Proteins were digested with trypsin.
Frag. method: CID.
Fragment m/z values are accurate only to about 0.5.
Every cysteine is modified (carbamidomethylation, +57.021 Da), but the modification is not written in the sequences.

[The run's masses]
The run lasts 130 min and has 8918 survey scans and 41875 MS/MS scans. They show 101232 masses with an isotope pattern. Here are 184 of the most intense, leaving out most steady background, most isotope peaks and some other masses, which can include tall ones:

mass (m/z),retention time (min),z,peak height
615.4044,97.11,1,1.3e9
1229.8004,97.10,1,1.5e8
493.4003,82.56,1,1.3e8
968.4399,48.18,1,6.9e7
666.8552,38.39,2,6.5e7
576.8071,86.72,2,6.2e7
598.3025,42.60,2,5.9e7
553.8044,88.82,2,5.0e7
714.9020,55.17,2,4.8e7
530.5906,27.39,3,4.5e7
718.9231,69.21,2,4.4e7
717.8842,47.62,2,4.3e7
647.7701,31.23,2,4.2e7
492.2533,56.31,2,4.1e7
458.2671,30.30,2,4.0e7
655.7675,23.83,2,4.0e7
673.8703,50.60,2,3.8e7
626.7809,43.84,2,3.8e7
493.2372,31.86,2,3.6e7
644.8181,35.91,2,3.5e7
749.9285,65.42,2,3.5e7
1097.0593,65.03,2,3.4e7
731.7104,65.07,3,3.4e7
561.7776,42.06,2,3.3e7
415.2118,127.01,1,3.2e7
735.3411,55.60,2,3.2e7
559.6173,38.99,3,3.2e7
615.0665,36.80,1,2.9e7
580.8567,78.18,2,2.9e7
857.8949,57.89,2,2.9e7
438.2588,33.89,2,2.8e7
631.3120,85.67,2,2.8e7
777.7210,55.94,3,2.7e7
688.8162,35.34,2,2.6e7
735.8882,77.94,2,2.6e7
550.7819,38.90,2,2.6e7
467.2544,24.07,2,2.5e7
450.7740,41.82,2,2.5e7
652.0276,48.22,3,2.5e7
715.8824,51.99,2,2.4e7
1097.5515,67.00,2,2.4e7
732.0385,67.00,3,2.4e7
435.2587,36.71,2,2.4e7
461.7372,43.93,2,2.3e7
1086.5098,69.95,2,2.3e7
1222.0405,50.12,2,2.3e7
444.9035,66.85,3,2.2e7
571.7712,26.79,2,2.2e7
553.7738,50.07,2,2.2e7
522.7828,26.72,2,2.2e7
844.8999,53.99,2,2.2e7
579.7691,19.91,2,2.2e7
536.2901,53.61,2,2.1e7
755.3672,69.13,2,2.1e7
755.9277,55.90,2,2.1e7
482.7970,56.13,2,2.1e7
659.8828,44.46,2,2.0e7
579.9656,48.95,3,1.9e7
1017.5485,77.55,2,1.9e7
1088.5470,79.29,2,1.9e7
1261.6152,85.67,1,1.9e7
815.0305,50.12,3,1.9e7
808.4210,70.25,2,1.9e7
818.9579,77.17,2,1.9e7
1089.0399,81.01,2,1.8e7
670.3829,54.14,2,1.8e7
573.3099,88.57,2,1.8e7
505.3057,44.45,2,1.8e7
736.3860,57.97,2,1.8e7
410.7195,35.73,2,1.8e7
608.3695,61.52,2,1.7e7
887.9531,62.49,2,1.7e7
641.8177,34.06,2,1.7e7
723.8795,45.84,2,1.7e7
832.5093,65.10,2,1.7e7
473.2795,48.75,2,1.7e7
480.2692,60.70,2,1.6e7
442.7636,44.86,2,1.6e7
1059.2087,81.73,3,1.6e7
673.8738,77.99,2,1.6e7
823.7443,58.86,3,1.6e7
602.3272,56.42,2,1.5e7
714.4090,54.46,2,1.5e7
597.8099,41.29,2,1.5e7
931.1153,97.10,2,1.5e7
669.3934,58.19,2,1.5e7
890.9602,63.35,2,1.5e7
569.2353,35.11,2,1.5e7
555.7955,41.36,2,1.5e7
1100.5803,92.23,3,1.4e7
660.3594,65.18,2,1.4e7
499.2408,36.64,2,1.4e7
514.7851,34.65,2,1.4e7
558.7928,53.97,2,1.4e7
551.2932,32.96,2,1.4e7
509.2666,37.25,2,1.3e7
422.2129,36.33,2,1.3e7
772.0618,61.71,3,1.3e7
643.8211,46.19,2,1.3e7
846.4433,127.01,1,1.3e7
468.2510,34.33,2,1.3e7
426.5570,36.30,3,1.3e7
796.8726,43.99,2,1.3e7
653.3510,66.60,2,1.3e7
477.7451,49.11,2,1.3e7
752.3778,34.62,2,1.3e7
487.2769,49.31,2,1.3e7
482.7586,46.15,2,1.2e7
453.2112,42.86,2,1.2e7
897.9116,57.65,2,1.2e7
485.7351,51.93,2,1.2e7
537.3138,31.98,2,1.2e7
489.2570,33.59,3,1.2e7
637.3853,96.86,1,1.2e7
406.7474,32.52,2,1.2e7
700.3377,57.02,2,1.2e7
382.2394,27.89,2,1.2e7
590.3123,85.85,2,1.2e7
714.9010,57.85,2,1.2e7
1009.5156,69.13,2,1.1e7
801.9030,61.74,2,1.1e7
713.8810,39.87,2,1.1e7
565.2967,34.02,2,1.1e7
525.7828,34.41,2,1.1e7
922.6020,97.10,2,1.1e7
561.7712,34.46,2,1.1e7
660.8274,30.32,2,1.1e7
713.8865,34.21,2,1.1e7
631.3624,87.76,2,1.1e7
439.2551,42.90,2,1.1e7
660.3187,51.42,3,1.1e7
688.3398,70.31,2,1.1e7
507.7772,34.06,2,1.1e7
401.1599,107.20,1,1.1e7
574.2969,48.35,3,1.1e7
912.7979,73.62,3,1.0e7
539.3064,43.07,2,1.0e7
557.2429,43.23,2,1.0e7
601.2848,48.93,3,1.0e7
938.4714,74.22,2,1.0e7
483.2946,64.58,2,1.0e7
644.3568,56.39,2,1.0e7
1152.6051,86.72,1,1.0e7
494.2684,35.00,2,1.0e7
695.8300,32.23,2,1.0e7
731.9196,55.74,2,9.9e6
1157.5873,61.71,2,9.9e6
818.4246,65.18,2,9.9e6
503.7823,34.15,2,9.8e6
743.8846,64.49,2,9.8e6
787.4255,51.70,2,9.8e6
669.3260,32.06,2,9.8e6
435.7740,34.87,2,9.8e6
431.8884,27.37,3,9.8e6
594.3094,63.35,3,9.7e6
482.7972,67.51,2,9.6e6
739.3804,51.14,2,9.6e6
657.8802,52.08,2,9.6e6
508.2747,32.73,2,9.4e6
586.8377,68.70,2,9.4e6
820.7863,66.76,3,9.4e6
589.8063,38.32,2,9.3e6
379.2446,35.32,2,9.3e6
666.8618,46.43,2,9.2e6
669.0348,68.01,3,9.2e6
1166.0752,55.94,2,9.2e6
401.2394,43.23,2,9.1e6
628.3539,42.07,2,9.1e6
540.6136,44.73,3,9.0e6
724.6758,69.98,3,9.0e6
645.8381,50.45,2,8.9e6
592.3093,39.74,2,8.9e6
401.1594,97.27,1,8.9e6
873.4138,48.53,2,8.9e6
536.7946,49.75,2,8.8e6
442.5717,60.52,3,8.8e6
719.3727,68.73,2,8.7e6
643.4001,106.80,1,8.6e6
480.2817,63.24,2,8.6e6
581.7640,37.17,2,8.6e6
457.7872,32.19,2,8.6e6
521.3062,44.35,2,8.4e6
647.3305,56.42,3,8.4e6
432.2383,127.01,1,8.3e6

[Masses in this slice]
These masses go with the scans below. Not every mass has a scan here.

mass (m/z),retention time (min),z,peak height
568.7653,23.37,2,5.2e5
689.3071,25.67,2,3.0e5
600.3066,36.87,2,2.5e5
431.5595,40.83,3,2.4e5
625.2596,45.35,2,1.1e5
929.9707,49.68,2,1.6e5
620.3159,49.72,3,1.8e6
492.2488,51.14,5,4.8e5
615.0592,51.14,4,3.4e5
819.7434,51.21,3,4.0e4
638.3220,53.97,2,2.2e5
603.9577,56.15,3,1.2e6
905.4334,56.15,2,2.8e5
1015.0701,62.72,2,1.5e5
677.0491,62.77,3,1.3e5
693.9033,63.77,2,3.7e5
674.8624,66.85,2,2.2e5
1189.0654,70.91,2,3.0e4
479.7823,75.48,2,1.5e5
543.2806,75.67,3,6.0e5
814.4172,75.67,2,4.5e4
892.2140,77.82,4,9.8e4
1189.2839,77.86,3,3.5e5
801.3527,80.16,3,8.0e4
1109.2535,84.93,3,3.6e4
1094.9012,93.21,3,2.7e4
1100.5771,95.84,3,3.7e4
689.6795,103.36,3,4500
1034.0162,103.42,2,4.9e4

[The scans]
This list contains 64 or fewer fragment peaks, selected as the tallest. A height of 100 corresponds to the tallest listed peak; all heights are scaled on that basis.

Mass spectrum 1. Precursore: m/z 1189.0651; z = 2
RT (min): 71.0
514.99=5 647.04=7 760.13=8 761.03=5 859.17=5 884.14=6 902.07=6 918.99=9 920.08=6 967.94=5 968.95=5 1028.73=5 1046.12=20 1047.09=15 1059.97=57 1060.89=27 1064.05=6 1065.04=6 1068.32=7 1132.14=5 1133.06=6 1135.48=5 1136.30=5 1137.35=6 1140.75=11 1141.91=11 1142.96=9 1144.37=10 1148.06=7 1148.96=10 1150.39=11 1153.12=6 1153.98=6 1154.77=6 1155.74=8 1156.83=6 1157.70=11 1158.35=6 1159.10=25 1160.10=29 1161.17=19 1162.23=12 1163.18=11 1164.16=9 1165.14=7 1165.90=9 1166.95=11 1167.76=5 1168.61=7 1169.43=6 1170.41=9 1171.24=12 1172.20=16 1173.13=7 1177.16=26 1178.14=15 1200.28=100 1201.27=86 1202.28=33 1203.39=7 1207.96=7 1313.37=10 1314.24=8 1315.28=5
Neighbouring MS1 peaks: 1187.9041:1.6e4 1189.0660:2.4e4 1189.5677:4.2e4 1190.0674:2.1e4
Best hit: EEPNTSDQYLPPFVIVDDNGK
Confidence in the match: strong, 90%
Ion assignments: 647.04 [y6], 760.13 [y7], 859.17 [y8], 884.14 [b8-NH3], 1046.12 [b9-H2O], 1059.97 [y19²⁺], 1064.05 [b9], 1159.10 [b10-H2O], 1160.10 [b10-NH3], 1161.17 [b10-NH3 M+1], 1177.16 [b10], 1178.14 [b10 M+1], 1200.28 [y11], 1201.27 [y11 M+1], 1313.37 [y12], 1314.24 [y12 M+1]

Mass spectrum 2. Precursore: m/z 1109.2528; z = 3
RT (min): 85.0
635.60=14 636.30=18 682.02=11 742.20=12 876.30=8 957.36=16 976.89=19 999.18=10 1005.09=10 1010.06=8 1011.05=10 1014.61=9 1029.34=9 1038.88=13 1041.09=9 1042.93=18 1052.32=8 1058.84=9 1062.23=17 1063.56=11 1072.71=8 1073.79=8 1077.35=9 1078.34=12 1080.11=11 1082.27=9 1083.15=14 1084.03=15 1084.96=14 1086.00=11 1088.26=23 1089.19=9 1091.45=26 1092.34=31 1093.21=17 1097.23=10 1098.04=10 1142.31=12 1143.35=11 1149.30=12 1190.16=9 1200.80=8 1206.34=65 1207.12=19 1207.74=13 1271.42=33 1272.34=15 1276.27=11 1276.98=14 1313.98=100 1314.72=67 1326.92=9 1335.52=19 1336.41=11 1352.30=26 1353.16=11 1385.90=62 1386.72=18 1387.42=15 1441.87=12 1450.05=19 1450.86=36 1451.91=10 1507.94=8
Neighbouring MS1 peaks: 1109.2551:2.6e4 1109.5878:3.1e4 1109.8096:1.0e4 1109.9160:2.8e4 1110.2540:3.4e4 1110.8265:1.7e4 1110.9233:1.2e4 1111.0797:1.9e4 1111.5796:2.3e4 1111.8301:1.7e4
Best hit: EALLETQEDESEGADILLVKPGLPYLDVIR
Confidence in the match: strong, 90%
Ion assignments: 742.20 [y13²⁺], 976.89 [y18²⁺], 1005.09 [y27³⁺], 1029.34 [b9], 1041.09 [y19²⁺], 1092.34 [b20²⁺], 1149.30 [y21²⁺], 1206.34 [y22²⁺], 1271.42 [y23²⁺], 1335.52 [y24²⁺], 1385.90 [y25²⁺]

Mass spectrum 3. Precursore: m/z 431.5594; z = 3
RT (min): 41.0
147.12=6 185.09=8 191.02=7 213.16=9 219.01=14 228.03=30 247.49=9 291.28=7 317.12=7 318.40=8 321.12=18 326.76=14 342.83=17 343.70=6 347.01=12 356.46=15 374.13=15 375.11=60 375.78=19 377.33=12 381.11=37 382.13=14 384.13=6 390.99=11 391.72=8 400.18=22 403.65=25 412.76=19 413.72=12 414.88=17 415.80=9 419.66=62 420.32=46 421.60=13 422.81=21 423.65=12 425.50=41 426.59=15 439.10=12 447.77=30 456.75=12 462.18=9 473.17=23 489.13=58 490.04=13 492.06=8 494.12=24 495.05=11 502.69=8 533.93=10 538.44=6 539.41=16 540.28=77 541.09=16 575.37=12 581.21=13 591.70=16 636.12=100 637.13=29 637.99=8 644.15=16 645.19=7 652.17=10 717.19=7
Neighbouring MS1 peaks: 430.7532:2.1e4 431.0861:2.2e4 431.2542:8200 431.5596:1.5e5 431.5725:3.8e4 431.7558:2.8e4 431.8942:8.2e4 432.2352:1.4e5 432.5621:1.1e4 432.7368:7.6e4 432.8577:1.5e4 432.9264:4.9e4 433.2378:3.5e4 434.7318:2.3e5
Best hit: QHFLDASIAYK
Confidence in the match: very strong, 98%
Ion assignments: 147.12 [y1], 191.02 [y3²⁺], 291.28 [y5²⁺], 321.12 [b5²⁺], 326.76 [y6²⁺], 356.46 [b6²⁺], 381.11 [y3], 384.13 [y7²⁺], 400.18 [b7²⁺], 425.50 [precursor-H2O³⁺], 456.75 [b8²⁺], 492.06 [b9²⁺], 494.12 [y4], 495.05 [y4 M+1], 581.21 [y5], 652.17 [y6]

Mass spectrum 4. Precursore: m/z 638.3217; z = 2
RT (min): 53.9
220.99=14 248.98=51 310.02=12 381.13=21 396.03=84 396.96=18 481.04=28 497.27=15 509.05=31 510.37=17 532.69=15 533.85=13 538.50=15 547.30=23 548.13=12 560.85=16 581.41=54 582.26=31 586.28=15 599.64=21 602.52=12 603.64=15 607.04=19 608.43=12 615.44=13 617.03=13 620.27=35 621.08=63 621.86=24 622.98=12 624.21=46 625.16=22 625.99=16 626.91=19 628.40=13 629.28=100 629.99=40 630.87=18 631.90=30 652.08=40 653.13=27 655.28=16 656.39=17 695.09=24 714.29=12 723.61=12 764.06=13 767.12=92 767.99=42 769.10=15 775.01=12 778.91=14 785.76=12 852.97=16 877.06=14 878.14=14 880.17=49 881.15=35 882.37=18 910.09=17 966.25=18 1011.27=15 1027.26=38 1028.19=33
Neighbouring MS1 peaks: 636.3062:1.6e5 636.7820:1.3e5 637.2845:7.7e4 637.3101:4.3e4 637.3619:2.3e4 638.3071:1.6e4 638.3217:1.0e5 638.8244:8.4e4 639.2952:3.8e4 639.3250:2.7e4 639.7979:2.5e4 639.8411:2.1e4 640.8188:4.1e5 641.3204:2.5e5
Compared with scan 3, this peptide measures about 17.03 Da lighter. Shared peaks include that scan's y3, y5 and y6.
Best hit: [-17.0265]-QHFLDASIAYK
Confidence in the match: very strong, 99%
Ion assignments: 220.99 [a2], 248.98 [b2], 310.02 [y2], 381.13 [y3], 396.03 [b3], 396.96 [b3 M+1], 481.04 [a4], 509.05 [b4], 581.41 [y5], 607.04 [b5-NH3], 624.21 [b5], 625.16 [b5 M+1], 629.28 [precursor-H2O²⁺], 629.99 [precursor-NH3²⁺], 652.08 [y6], 695.09 [b6], 764.06 [b7-H2O], 767.12 [y7], 767.99 [y7 M+1], 878.14 [b8-NH3], 880.17 [y8], 881.15 [y8 M+1], 966.25 [b9], 1027.26 [y9]

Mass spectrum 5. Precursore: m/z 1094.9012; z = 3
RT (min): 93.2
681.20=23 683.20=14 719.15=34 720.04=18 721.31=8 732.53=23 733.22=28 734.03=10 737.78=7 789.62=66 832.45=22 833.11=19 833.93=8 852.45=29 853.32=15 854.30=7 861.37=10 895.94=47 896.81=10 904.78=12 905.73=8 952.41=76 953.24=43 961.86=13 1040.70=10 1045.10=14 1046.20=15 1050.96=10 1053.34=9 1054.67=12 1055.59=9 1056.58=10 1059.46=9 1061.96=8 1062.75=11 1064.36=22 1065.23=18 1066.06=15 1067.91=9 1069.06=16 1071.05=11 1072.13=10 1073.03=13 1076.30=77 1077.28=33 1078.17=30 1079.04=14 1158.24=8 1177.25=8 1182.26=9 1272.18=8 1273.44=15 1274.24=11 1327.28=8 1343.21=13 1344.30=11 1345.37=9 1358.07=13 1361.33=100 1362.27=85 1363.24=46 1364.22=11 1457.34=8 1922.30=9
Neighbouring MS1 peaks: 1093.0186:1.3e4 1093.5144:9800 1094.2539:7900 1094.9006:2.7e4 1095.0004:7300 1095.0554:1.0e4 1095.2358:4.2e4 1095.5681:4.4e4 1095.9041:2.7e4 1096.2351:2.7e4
Best hit: TAN[-17.0265]EPSAGTQAAVALVLSGSLPSPFTISQTDLR
Confidence in the match: very weak, 25%
Lower-ranked matches: TANEPSAGTQ[-17.0265]AAVALVLSGSLPSPFTISQTDLR, very weak, 10%
The doubt is over which residue is modified.
Ion assignments (best match): 681.20 [y12²⁺], 683.20 [a8 or b15²⁺], 719.15 [y6], 720.04 [y6 M+1], 733.22 [b16²⁺], 737.78 [y13²⁺], 789.62 [b17²⁺], 832.45 [y7], 833.11 [b18²⁺], 852.45 [b19-H2O²⁺], 861.37 [b19²⁺], 895.94 [b20-H2O²⁺], 904.78 [b20²⁺], 952.41 [b21-H2O²⁺], 961.86 [b21²⁺], 1053.34 [b23²⁺], 1064.36 [b12-H2O], 1065.23 [b12-H2O M+1], 1177.25 [y10], 1361.33 [y12], 1362.27 [y12 M+1]

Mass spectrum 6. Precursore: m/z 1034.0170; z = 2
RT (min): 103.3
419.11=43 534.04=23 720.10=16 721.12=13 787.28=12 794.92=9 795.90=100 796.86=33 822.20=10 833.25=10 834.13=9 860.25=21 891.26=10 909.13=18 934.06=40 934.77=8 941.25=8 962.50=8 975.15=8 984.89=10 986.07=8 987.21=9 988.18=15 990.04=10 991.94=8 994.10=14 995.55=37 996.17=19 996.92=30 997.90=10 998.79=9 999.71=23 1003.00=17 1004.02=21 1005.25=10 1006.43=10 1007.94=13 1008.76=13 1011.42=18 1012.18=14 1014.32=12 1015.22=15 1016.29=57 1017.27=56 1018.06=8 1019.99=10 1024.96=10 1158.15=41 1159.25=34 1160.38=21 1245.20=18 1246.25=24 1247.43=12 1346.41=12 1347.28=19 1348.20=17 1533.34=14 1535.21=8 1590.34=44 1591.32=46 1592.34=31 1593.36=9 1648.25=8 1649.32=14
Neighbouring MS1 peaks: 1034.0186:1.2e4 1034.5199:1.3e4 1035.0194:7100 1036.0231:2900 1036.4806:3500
Best hit: SIFEPFTSPLDLWDPFR
Confidence in the match: very strong, 99%
Ion assignments: 419.11 [y3], 534.04 [y4], 720.10 [y5], 795.90 [y13²⁺], 822.20 [b7], 833.25 [y6], 860.25 [y14²⁺], 909.13 [b8], 934.06 [y15²⁺], 988.18 [b9-H2O], 1024.96 [precursor-H2O²⁺], 1158.15 [y9], 1159.25 [y9 M+1], 1245.20 [y10], 1346.41 [y11], 1347.28 [b12], 1348.20 [b12 M+1], 1533.34 [b13], 1590.34 [y13], 1591.32 [y13 M+1]

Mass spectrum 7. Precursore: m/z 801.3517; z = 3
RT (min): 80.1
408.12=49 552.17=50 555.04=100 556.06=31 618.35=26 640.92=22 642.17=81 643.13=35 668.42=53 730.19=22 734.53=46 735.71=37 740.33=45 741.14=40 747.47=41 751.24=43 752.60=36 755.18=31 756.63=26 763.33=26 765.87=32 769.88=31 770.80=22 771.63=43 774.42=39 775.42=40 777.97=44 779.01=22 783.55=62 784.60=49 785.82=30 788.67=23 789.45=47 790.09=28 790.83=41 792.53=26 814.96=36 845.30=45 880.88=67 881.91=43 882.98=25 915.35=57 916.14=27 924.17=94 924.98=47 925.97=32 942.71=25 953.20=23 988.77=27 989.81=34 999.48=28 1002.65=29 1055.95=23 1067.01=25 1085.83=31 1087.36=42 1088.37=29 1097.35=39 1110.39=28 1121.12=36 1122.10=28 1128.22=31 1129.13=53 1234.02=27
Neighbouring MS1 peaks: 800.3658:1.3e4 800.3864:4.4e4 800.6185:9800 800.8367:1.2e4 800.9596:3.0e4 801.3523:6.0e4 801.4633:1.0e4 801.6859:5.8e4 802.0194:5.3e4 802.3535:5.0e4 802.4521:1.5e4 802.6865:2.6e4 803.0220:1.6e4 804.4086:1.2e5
Best hit: QYNM[+15.9949]DNTLDGFYIAPSFM[+15.9949]DK
Confidence in the match: weak, 40%
Ion assignments: 740.33 [y6], 924.17 [b16²⁺ or y8], 1055.95 [y18²⁺], 1087.36 [y9], 1088.37 [y9 M+1]

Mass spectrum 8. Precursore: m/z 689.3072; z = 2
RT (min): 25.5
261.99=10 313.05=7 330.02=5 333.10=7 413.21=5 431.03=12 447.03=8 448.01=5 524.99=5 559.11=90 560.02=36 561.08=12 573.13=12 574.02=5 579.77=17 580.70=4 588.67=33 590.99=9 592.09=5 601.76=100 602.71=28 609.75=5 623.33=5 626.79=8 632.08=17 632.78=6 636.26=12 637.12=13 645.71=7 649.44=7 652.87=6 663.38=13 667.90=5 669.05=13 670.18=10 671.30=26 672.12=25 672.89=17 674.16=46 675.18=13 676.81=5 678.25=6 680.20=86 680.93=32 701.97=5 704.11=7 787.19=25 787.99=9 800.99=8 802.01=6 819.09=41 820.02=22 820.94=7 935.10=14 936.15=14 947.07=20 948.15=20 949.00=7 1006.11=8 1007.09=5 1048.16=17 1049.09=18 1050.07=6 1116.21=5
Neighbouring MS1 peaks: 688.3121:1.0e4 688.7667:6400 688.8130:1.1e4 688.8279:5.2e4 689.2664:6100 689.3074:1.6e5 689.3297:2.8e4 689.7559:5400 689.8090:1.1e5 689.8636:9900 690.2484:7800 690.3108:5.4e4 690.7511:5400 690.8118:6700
Best hit: NSQTCLDPEASR
Confidence in the match: very strong, 99%
Ion assignments: 261.99 [y2], 313.05 [b3-NH3], 330.02 [b3], 333.10 [y3], 431.03 [b4], 559.11 [y5], 560.02 [y5 M+1], 573.13 [b5-H2O], 579.77 [y10-H2O²⁺], 588.67 [y10²⁺], 590.99 [b5], 632.08 [y11²⁺], 674.16 [y6], 675.18 [y6 M+1], 680.20 [precursor-H2O²⁺], 680.93 [precursor-NH3²⁺], 704.11 [b6], 787.19 [y7], 787.99 [y7 M+1], 819.09 [b7], 820.02 [b7 M+1], 1048.16 [y9], 1116.21 [b10]

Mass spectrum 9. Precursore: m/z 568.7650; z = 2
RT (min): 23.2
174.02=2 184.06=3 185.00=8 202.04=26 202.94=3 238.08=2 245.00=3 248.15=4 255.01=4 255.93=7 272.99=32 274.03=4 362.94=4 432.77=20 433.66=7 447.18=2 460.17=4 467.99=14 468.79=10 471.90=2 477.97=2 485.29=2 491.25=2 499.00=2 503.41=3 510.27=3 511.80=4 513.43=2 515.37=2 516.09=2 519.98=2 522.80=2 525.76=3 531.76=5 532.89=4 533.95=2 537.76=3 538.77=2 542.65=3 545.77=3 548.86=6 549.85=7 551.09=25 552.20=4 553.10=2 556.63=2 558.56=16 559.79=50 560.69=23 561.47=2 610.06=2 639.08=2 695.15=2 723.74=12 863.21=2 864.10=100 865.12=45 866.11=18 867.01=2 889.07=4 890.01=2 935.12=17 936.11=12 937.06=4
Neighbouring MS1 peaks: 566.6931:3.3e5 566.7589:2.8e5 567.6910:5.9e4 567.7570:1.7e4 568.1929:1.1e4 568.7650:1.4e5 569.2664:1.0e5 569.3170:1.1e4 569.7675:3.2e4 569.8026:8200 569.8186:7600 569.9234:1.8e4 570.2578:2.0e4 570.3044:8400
Best hit: NSAPEFQDTK
Confidence in the match: very strong, 99%
Ion assignments: 184.06 [b2-H2O], 185.00 [b2-NH3], 202.04 [b2], 245.00 [a3], 248.15 [y2], 255.01 [b3-H2O], 255.93 [b3-NH3], 272.99 [b3], 362.94 [y3], 432.77 [y7²⁺], 467.99 [y8²⁺], 511.80 [y9²⁺], 559.79 [precursor-H2O²⁺], 864.10 [y7], 865.12 [y7 M+1], 889.07 [b8], 890.01 [b8 M+1], 935.12 [y8], 936.11 [y8 M+1]

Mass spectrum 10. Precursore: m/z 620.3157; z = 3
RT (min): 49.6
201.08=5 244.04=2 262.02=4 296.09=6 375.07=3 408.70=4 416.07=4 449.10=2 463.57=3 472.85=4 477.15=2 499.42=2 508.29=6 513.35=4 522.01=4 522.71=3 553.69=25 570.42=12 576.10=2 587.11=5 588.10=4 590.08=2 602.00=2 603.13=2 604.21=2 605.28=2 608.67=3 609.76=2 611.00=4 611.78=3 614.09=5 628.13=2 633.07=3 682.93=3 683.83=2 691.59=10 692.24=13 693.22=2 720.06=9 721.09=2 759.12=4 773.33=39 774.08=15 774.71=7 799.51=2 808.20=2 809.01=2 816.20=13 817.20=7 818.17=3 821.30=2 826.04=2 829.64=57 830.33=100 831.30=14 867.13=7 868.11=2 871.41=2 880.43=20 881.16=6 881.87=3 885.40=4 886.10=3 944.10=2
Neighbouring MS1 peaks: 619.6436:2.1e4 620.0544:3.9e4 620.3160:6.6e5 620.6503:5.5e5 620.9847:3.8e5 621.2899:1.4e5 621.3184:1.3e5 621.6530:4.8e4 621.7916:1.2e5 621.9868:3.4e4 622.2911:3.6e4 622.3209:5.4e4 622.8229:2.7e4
Best hit: VTLYQDSHVPDNFVPK
Confidence in the match: very strong, 99%
Ion assignments: 201.08 [b2], 296.09 [b3-H2O], 477.15 [b4], 553.69 [y14³⁺], 570.42 [y10²⁺], 605.28 [b5], 691.59 [y12²⁺], 720.06 [b6], 721.09 [b6 M+1], 773.33 [y13²⁺], 808.20 [b14²⁺], 816.20 [y7], 817.20 [y7 M+1], 830.33 [y14²⁺], 880.43 [y15²⁺]

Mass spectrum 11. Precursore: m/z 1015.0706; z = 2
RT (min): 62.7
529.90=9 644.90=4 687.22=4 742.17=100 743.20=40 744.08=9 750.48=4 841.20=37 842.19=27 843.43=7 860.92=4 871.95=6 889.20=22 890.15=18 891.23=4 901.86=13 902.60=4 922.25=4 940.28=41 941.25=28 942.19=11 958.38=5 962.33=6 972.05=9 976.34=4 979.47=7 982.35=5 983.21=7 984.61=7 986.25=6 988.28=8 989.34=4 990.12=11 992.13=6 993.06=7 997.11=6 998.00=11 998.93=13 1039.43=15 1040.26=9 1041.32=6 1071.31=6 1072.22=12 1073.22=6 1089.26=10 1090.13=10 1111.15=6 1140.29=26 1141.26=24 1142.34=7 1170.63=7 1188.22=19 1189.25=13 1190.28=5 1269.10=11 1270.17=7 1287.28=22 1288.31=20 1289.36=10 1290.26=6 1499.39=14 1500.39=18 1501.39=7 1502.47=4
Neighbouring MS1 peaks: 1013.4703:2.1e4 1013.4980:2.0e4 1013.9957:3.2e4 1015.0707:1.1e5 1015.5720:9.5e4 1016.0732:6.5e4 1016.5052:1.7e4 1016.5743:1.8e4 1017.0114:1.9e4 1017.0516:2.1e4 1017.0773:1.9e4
Best hit: IITSDPYVTVVVPQATVAR
Confidence in the match: very strong, 99%
Ion assignments: 529.90 [b5], 644.90 [y6], 742.17 [y7], 743.20 [y7 M+1], 841.20 [y8], 889.20 [b8], 901.86 [y17²⁺], 922.25 [y9-H2O], 940.28 [y9], 941.25 [y9 M+1], 958.38 [y18²⁺], 990.12 [b9], 1039.43 [y10], 1040.26 [y10 M+1], 1071.31 [b10-H2O], 1089.26 [b10], 1140.29 [y11], 1188.22 [b11], 1189.25 [b11 M+1], 1287.28 [b12], 1288.31 [b12 M+1], 1499.39 [y14]

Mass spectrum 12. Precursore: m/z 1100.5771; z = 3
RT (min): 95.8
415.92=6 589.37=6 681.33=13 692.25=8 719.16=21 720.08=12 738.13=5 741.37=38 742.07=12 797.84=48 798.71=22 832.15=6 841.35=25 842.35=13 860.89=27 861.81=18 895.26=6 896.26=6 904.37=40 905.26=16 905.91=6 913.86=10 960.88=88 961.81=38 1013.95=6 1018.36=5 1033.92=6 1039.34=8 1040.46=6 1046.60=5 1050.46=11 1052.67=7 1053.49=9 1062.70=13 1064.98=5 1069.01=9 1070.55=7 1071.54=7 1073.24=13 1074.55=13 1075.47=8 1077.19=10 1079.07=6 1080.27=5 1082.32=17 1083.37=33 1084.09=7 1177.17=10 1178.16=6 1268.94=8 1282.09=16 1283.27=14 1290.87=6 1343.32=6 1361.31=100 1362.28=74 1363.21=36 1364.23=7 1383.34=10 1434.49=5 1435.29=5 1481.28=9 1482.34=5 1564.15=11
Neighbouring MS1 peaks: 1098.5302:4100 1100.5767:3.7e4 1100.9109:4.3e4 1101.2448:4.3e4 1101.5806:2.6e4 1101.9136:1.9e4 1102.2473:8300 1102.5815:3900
Best hit: TANEPSAGTQAAVALVLSGSLPSPFTISQTDLR
Confidence in the match: strong, 90%
Ion assignments: 589.37 [y10²⁺], 681.33 [y12²⁺], 719.16 [y6], 720.08 [y6 M+1], 738.13 [y13²⁺], 741.37 [b16²⁺], 797.84 [b17²⁺], 841.35 [b18²⁺], 860.89 [b19-H2O²⁺], 904.37 [b20-H2O²⁺], 913.86 [b20²⁺], 960.88 [b21-H2O²⁺], 1282.09 [b27-H2O²⁺], 1564.15 [y31²⁺]

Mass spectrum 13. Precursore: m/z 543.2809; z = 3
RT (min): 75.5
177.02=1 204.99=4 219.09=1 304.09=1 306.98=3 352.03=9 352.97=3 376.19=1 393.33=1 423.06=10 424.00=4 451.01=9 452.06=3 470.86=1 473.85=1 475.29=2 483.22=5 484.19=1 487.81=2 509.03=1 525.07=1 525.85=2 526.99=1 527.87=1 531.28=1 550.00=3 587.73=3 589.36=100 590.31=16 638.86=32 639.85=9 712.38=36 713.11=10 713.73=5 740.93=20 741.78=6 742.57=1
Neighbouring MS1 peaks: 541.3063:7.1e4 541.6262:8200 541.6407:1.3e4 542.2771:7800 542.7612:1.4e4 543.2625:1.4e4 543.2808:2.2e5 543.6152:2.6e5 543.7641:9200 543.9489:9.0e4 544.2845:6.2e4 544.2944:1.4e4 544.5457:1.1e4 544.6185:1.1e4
Best hit: FGFVPDLTHYLYR
Confidence in the match: very strong, 99%
Ion assignments: 204.99 [b2], 352.03 [b3], 423.06 [a4], 451.01 [b4 or y3], 483.22 [y7²⁺], 589.36 [y9²⁺ or b10²⁺], 638.86 [y10²⁺], 712.38 [y11²⁺], 740.93 [y12²⁺]

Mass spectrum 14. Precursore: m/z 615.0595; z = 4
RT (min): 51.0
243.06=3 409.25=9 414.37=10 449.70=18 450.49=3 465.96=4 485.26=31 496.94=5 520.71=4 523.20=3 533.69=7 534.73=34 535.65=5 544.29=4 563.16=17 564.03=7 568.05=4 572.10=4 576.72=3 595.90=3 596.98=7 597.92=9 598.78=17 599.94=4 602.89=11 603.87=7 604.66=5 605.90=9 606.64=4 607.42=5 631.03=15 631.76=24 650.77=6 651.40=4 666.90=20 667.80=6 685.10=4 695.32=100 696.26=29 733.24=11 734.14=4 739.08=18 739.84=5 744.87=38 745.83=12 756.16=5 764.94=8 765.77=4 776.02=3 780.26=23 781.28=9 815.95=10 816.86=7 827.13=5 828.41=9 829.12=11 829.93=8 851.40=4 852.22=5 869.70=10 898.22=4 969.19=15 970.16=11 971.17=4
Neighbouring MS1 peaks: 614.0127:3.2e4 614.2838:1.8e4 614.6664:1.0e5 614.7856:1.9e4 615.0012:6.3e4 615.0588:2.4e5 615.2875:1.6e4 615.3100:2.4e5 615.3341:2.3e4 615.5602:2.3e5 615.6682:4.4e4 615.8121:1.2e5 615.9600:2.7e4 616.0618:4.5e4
Best hit: IEEEIAAAAAVGAGGFALHEHHEK
Confidence in the match: strong, 90%
Ion assignments: 243.06 [b2], 414.37 [b8²⁺], 485.26 [b10²⁺], 534.73 [b11²⁺], 563.16 [b12²⁺], 598.78 [b13²⁺], 602.89 [y10²⁺], 666.90 [y12²⁺], 695.32 [y13²⁺], 739.08 [y22³⁺], 744.87 [y14²⁺], 764.94 [b17²⁺], 780.26 [y15²⁺], 815.95 [y16²⁺], 851.40 [y17²⁺]

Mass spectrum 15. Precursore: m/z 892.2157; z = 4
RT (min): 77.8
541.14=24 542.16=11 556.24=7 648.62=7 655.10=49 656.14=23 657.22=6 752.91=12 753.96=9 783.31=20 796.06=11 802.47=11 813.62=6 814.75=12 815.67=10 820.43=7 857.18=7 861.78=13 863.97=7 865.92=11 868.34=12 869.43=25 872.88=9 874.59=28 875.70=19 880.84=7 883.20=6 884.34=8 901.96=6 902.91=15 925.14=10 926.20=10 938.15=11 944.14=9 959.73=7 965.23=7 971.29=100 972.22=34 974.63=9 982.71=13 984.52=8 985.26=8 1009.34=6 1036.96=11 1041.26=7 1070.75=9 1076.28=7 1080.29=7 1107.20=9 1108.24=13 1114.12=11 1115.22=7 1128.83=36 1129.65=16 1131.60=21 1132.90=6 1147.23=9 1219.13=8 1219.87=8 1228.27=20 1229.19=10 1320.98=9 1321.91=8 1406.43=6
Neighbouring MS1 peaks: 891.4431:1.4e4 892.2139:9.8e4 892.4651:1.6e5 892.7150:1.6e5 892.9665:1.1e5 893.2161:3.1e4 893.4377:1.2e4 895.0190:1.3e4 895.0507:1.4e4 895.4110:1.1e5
Best hit: ILLTSTSEVYGDPLIHPQPETYWGNVNPIGVR
Confidence in the match: strong, 90%
Ion assignments: 541.14 [y5], 542.16 [y5 M+1], 556.24 [y10²⁺], 655.10 [y6], 656.14 [y6 M+1], 752.91 [y13²⁺], 820.43 [y22³⁺], 868.34 [y8], 925.14 [y9], 982.71 [y17²⁺ or b18²⁺], 1076.28 [y29³⁺], 1219.13 [b22-H2O²⁺], 1228.27 [b22²⁺], 1320.98 [b23²⁺], 1406.43 [b25²⁺]

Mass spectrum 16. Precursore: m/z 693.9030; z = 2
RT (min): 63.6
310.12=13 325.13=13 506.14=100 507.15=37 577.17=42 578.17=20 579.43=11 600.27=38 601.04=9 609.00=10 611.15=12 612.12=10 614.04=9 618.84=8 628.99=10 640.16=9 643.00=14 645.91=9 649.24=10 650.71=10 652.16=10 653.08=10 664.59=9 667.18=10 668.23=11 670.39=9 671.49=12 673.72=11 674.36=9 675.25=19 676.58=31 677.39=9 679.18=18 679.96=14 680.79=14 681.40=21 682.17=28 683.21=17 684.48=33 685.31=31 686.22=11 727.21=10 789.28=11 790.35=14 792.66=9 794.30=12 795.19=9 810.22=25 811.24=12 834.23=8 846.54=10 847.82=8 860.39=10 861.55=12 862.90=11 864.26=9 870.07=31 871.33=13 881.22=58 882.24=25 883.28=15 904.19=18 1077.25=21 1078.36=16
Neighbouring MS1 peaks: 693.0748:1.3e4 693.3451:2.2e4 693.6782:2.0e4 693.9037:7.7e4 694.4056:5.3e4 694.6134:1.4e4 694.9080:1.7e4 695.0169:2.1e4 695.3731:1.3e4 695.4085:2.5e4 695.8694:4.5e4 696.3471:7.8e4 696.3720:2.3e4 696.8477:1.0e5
Best hit: LGAQLDVLAPVKY
Confidence in the match: very strong, 98%
Ion assignments: 310.12 [y2], 506.14 [y4], 507.15 [y4 M+1], 577.17 [y5], 578.17 [y5 M+1], 679.18 [b7-H2O], 684.48 [precursor-H2O²⁺], 789.28 [y7], 810.22 [b8], 811.24 [b8 M+1], 864.26 [b9-NH3], 881.22 [b9], 882.24 [b9 M+1], 904.19 [y8], 1077.25 [b11], 1078.36 [b11 M+1]

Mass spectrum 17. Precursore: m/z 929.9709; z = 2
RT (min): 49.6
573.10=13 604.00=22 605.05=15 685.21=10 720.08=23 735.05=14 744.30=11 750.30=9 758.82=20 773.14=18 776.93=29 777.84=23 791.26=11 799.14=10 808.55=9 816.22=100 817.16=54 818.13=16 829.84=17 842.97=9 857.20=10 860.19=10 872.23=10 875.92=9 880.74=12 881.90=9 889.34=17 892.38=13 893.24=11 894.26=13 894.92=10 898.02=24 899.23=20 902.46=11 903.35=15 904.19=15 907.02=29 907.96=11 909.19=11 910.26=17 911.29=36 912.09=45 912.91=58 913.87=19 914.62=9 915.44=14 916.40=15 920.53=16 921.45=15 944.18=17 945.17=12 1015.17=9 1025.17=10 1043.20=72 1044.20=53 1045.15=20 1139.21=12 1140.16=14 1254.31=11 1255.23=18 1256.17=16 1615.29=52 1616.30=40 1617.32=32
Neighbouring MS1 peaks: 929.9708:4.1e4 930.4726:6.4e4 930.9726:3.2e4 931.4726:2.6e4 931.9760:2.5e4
The same neutral mass as scan 10, at another charge and at about the same time. Recurring here: scan 10's b6, y7, y13²⁺ and y14²⁺.
Best hit: VTLYQDSHVPDNFVPK
Confidence in the match: very strong, 99%
Ion assignments: 604.00 [y5], 720.08 [b6], 773.14 [y13²⁺], 816.22 [y7], 817.16 [y7 M+1], 829.84 [y14²⁺], 915.44 [y8], 944.18 [b8], 945.17 [b8 M+1], 1025.17 [b9-H2O], 1043.20 [b9], 1044.20 [b9 M+1], 1139.21 [y10], 1140.16 [b10], 1254.31 [y11], 1255.23 [b11], 1256.17 [b11 M+1], 1615.29 [b14], 1616.30 [b14 M+1]

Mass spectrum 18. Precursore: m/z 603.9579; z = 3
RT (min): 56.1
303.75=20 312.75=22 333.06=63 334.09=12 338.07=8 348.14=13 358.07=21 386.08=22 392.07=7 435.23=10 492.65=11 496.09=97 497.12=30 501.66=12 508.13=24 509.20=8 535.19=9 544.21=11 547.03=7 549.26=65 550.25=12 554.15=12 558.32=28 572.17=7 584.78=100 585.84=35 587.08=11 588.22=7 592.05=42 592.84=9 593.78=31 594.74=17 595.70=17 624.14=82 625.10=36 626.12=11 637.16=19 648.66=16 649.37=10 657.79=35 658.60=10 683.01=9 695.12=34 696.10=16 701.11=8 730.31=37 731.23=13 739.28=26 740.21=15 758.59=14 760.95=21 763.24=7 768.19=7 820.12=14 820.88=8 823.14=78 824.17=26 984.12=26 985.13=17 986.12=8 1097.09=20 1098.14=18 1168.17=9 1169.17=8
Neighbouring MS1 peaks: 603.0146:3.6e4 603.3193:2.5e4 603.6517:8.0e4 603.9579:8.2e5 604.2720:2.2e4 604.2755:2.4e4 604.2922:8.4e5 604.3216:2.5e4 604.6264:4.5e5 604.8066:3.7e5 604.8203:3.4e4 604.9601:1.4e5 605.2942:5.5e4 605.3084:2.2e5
Best hit: ECFLHVTDLAQYGTR
Confidence in the match: very strong, 99%
Ion assignments: 312.75 [y5²⁺], 333.06 [y3], 348.14 [y6²⁺], 435.23 [b7-H2O²⁺], 492.65 [b8-H2O²⁺], 496.09 [y4], 497.12 [y4 M+1], 501.66 [b8²⁺], 549.26 [b9-H2O²⁺], 558.32 [b9²⁺], 584.78 [b10-H2O²⁺], 593.78 [b10²⁺], 624.14 [y5], 625.10 [y5 M+1], 648.66 [b11-H2O²⁺], 657.79 [b11²⁺], 695.12 [y6], 696.10 [y6 M+1], 730.31 [b12-H2O²⁺], 739.28 [b12²⁺], 760.95 [y13²⁺]

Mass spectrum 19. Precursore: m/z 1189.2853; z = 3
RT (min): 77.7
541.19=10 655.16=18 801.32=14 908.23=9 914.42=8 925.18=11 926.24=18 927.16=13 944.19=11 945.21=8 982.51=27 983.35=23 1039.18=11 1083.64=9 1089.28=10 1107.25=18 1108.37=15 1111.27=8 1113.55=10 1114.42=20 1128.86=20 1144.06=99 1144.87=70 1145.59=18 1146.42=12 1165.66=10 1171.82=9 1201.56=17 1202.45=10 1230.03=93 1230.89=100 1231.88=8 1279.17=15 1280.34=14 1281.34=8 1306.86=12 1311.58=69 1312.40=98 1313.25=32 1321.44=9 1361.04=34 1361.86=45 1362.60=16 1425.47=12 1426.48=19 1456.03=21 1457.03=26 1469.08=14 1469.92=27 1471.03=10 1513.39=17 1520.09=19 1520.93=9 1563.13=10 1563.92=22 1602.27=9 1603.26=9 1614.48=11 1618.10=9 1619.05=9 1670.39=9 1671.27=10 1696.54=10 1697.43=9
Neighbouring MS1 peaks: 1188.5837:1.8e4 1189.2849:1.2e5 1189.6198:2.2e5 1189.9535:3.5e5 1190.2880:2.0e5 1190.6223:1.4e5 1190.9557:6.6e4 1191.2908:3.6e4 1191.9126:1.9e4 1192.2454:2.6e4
Best hit: ILLTSTSEVYGDPLIHPQPETYWGNVNPIGVR
Confidence in the match: very strong, 99%
Ion assignments: 541.19 [y5], 914.42 [y16²⁺], 982.51 [y17²⁺], 1039.18 [y18²⁺], 1144.06 [y20²⁺], 1201.56 [y21²⁺], 1230.03 [y22²⁺], 1311.58 [y23²⁺], 1321.44 [b23²⁺], 1361.04 [y24²⁺], 1469.08 [y26²⁺], 1513.39 [b27²⁺], 1520.09 [y27²⁺], 1563.13 [y28²⁺], 1670.39 [y30²⁺], 1696.54 [b31²⁺]

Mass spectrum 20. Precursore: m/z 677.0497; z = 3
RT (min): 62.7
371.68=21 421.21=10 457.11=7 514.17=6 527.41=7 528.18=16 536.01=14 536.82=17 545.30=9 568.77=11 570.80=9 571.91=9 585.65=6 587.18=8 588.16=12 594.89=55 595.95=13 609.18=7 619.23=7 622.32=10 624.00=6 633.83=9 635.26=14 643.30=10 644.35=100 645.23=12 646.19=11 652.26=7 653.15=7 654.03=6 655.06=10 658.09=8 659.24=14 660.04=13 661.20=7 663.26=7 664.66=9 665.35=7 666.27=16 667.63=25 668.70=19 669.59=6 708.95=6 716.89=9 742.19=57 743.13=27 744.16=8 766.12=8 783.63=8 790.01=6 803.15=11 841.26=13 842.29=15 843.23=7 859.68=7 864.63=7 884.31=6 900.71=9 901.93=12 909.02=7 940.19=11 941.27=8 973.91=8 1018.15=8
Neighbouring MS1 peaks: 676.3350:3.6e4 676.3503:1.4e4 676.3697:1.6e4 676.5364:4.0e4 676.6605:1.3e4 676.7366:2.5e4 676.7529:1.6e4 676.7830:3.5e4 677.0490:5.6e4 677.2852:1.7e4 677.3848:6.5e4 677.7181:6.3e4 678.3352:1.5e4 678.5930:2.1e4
Same neutral mass as scan 11, at another charge and at about the same time. Recurring here: scan 11's y7, y8, y9 and y17²⁺.
Best hit: IITSDPYVTVVVPQATVAR
Confidence in the match: strong, 90%
Ion assignments: 371.68 [y7²⁺], 421.21 [y8²⁺], 545.30 [b10²⁺], 570.80 [y11²⁺], 585.65 [b11-H2O²⁺], 594.89 [b11²⁺], 609.18 [b6-H2O], 644.35 [b12²⁺], 742.19 [y7], 743.13 [y7 M+1], 841.26 [y8], 901.93 [y17²⁺], 940.19 [y9], 941.27 [y9 M+1]

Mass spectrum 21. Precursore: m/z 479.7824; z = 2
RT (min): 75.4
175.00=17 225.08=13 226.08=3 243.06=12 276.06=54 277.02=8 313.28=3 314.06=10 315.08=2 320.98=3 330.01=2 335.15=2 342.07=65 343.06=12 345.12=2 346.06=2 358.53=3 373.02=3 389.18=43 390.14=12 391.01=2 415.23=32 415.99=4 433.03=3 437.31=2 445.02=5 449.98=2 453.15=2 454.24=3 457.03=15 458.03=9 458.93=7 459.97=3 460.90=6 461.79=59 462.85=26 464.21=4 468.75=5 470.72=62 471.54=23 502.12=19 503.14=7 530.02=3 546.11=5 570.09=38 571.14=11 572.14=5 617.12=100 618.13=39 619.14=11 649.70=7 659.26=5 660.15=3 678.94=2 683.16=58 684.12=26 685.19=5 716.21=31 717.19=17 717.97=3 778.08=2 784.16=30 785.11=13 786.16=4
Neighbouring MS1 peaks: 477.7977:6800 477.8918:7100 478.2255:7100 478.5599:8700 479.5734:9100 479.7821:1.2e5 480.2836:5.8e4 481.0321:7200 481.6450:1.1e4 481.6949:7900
Best hit: [+42.0106]-SLVDIITR
Confidence in the match: very strong, 99%
Ion assignments: 175.00 [y1], 225.08 [b2-H2O], 243.06 [b2], 276.06 [y2], 314.06 [a3], 342.07 [b3], 389.18 [y3], 390.14 [y3 M+1], 415.23 [y7²⁺], 457.03 [b4], 470.72 [precursor-H2O²⁺], 502.12 [y4], 503.14 [y4 M+1], 570.09 [b5], 571.14 [b5 M+1], 617.12 [y5], 618.13 [y5 M+1], 683.16 [b6], 684.12 [b6 M+1], 716.21 [y6], 717.19 [y6 M+1], 784.16 [b7], 785.11 [b7 M+1]

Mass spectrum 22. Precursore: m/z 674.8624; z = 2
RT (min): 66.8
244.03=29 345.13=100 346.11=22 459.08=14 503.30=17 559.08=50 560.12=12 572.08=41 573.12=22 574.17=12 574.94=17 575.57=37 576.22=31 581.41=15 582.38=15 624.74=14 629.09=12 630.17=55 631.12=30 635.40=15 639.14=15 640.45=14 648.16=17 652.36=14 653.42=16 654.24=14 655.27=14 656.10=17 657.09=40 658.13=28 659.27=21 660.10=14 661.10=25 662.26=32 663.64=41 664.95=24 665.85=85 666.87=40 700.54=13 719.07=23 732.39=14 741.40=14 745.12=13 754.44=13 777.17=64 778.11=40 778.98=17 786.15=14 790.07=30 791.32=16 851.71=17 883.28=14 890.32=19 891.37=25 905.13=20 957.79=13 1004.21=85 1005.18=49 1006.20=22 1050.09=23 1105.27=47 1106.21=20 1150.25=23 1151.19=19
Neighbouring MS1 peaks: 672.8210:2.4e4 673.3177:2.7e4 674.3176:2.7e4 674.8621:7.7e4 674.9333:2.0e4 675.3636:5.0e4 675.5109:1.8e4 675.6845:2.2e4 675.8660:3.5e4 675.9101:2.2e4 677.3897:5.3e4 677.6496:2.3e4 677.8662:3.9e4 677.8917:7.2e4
Best hit: VVMELFADVTPK
Confidence in the match: strong, 90%
Lower-ranked matches: VVMELFADTVPK, very weak, 10%
The fragments do not clearly separate these candidates.
Ion assignments (best match): 244.03 [y2], 345.13 [y3], 459.08 [b4], 559.08 [y5], 560.12 [y5 M+1], 572.08 [b5], 575.57 [y10²⁺], 630.17 [y6], 631.12 [y6 M+1], 665.85 [precursor-H2O²⁺], 719.07 [b6], 777.17 [y7], 778.11 [y7 M+1], 790.07 [b7], 890.32 [y8], 905.13 [b8], 1004.21 [b9], 1005.18 [b9 M+1], 1105.27 [b10], 1106.21 [b10 M+1], 1150.25 [y10], 1151.19 [y10 M+1]

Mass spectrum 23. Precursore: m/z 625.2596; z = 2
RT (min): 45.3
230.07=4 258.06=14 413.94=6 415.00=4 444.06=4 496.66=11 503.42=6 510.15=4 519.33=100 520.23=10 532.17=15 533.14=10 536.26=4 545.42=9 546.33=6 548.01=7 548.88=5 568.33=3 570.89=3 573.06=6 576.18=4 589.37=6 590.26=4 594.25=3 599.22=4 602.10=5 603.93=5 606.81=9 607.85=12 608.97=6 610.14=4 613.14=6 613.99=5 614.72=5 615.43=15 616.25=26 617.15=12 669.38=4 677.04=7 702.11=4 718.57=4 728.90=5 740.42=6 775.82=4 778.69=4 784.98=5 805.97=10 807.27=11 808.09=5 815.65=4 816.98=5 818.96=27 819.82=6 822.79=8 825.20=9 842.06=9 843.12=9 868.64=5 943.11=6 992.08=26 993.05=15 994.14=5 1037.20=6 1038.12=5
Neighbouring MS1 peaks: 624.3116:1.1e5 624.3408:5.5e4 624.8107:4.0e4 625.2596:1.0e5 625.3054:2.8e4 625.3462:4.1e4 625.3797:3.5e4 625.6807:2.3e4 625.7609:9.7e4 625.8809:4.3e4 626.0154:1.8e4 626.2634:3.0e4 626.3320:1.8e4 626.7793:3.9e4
Best hit: AWWEEDEER
Confidence in the match: very strong, 99%
Ion assignments: 230.07 [a2], 258.06 [b2], 444.06 [b3], 496.66 [y7²⁺], 548.01 [y4], 573.06 [b4], 616.25 [precursor-H2O²⁺], 677.04 [y5], 702.11 [b5], 805.97 [y6], 816.98 [b6], 992.08 [y7], 993.05 [y7 M+1]

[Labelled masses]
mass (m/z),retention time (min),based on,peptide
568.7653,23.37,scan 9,NSAPEFQDTK
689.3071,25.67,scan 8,NSQTCLDPEASR
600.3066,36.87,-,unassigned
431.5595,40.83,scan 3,QHFLDASIAYK
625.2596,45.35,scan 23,AWWEEDEER
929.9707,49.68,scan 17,VTLYQDSHVPDNFVPK
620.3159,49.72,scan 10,VTLYQDSHVPDNFVPK
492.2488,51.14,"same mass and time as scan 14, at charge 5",IEEEIAAAAAVGAGGFALHEHHEK
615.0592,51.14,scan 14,IEEEIAAAAAVGAGGFALHEHHEK
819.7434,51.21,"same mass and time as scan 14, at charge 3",IEEEIAAAAAVGAGGFALHEHHEK
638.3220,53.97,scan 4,[-17.0265]-QHFLDASIAYK
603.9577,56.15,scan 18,ECFLHVTDLAQYGTR
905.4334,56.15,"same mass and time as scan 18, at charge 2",ECFLHVTDLAQYGTR
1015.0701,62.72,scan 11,IITSDPYVTVVVPQATVAR
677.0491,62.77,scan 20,IITSDPYVTVVVPQATVAR
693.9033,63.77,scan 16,LGAQLDVLAPVKY
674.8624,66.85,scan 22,VVMELFADVTPK
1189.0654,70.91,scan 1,EEPNTSDQYLPPFVIVDDNGK
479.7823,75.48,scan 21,[+42.0106]-SLVDIITR
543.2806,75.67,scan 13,FGFVPDLTHYLYR
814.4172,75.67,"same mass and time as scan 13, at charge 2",FGFVPDLTHYLYR
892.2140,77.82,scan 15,ILLTSTSEVYGDPLIHPQPETYWGNVNPIGVR
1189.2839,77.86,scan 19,ILLTSTSEVYGDPLIHPQPETYWGNVNPIGVR
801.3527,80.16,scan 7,QYNM[+15.9949]DNTLDGFYIAPSFM[+15.9949]DK (only a guess)
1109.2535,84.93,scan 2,EALLETQEDESEGADILLVKPGLPYLDVIR
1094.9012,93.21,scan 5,TAN[-17.0265]EPSAGTQAAVALVLSGSLPSPFTISQTDLR (only a guess)
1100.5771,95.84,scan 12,TANEPSAGTQAAVALVLSGSLPSPFTISQTDLR
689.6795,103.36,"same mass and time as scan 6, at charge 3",SIFEPFTSPLDLWDPFR
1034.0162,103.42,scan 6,SIFEPFTSPLDLWDPFR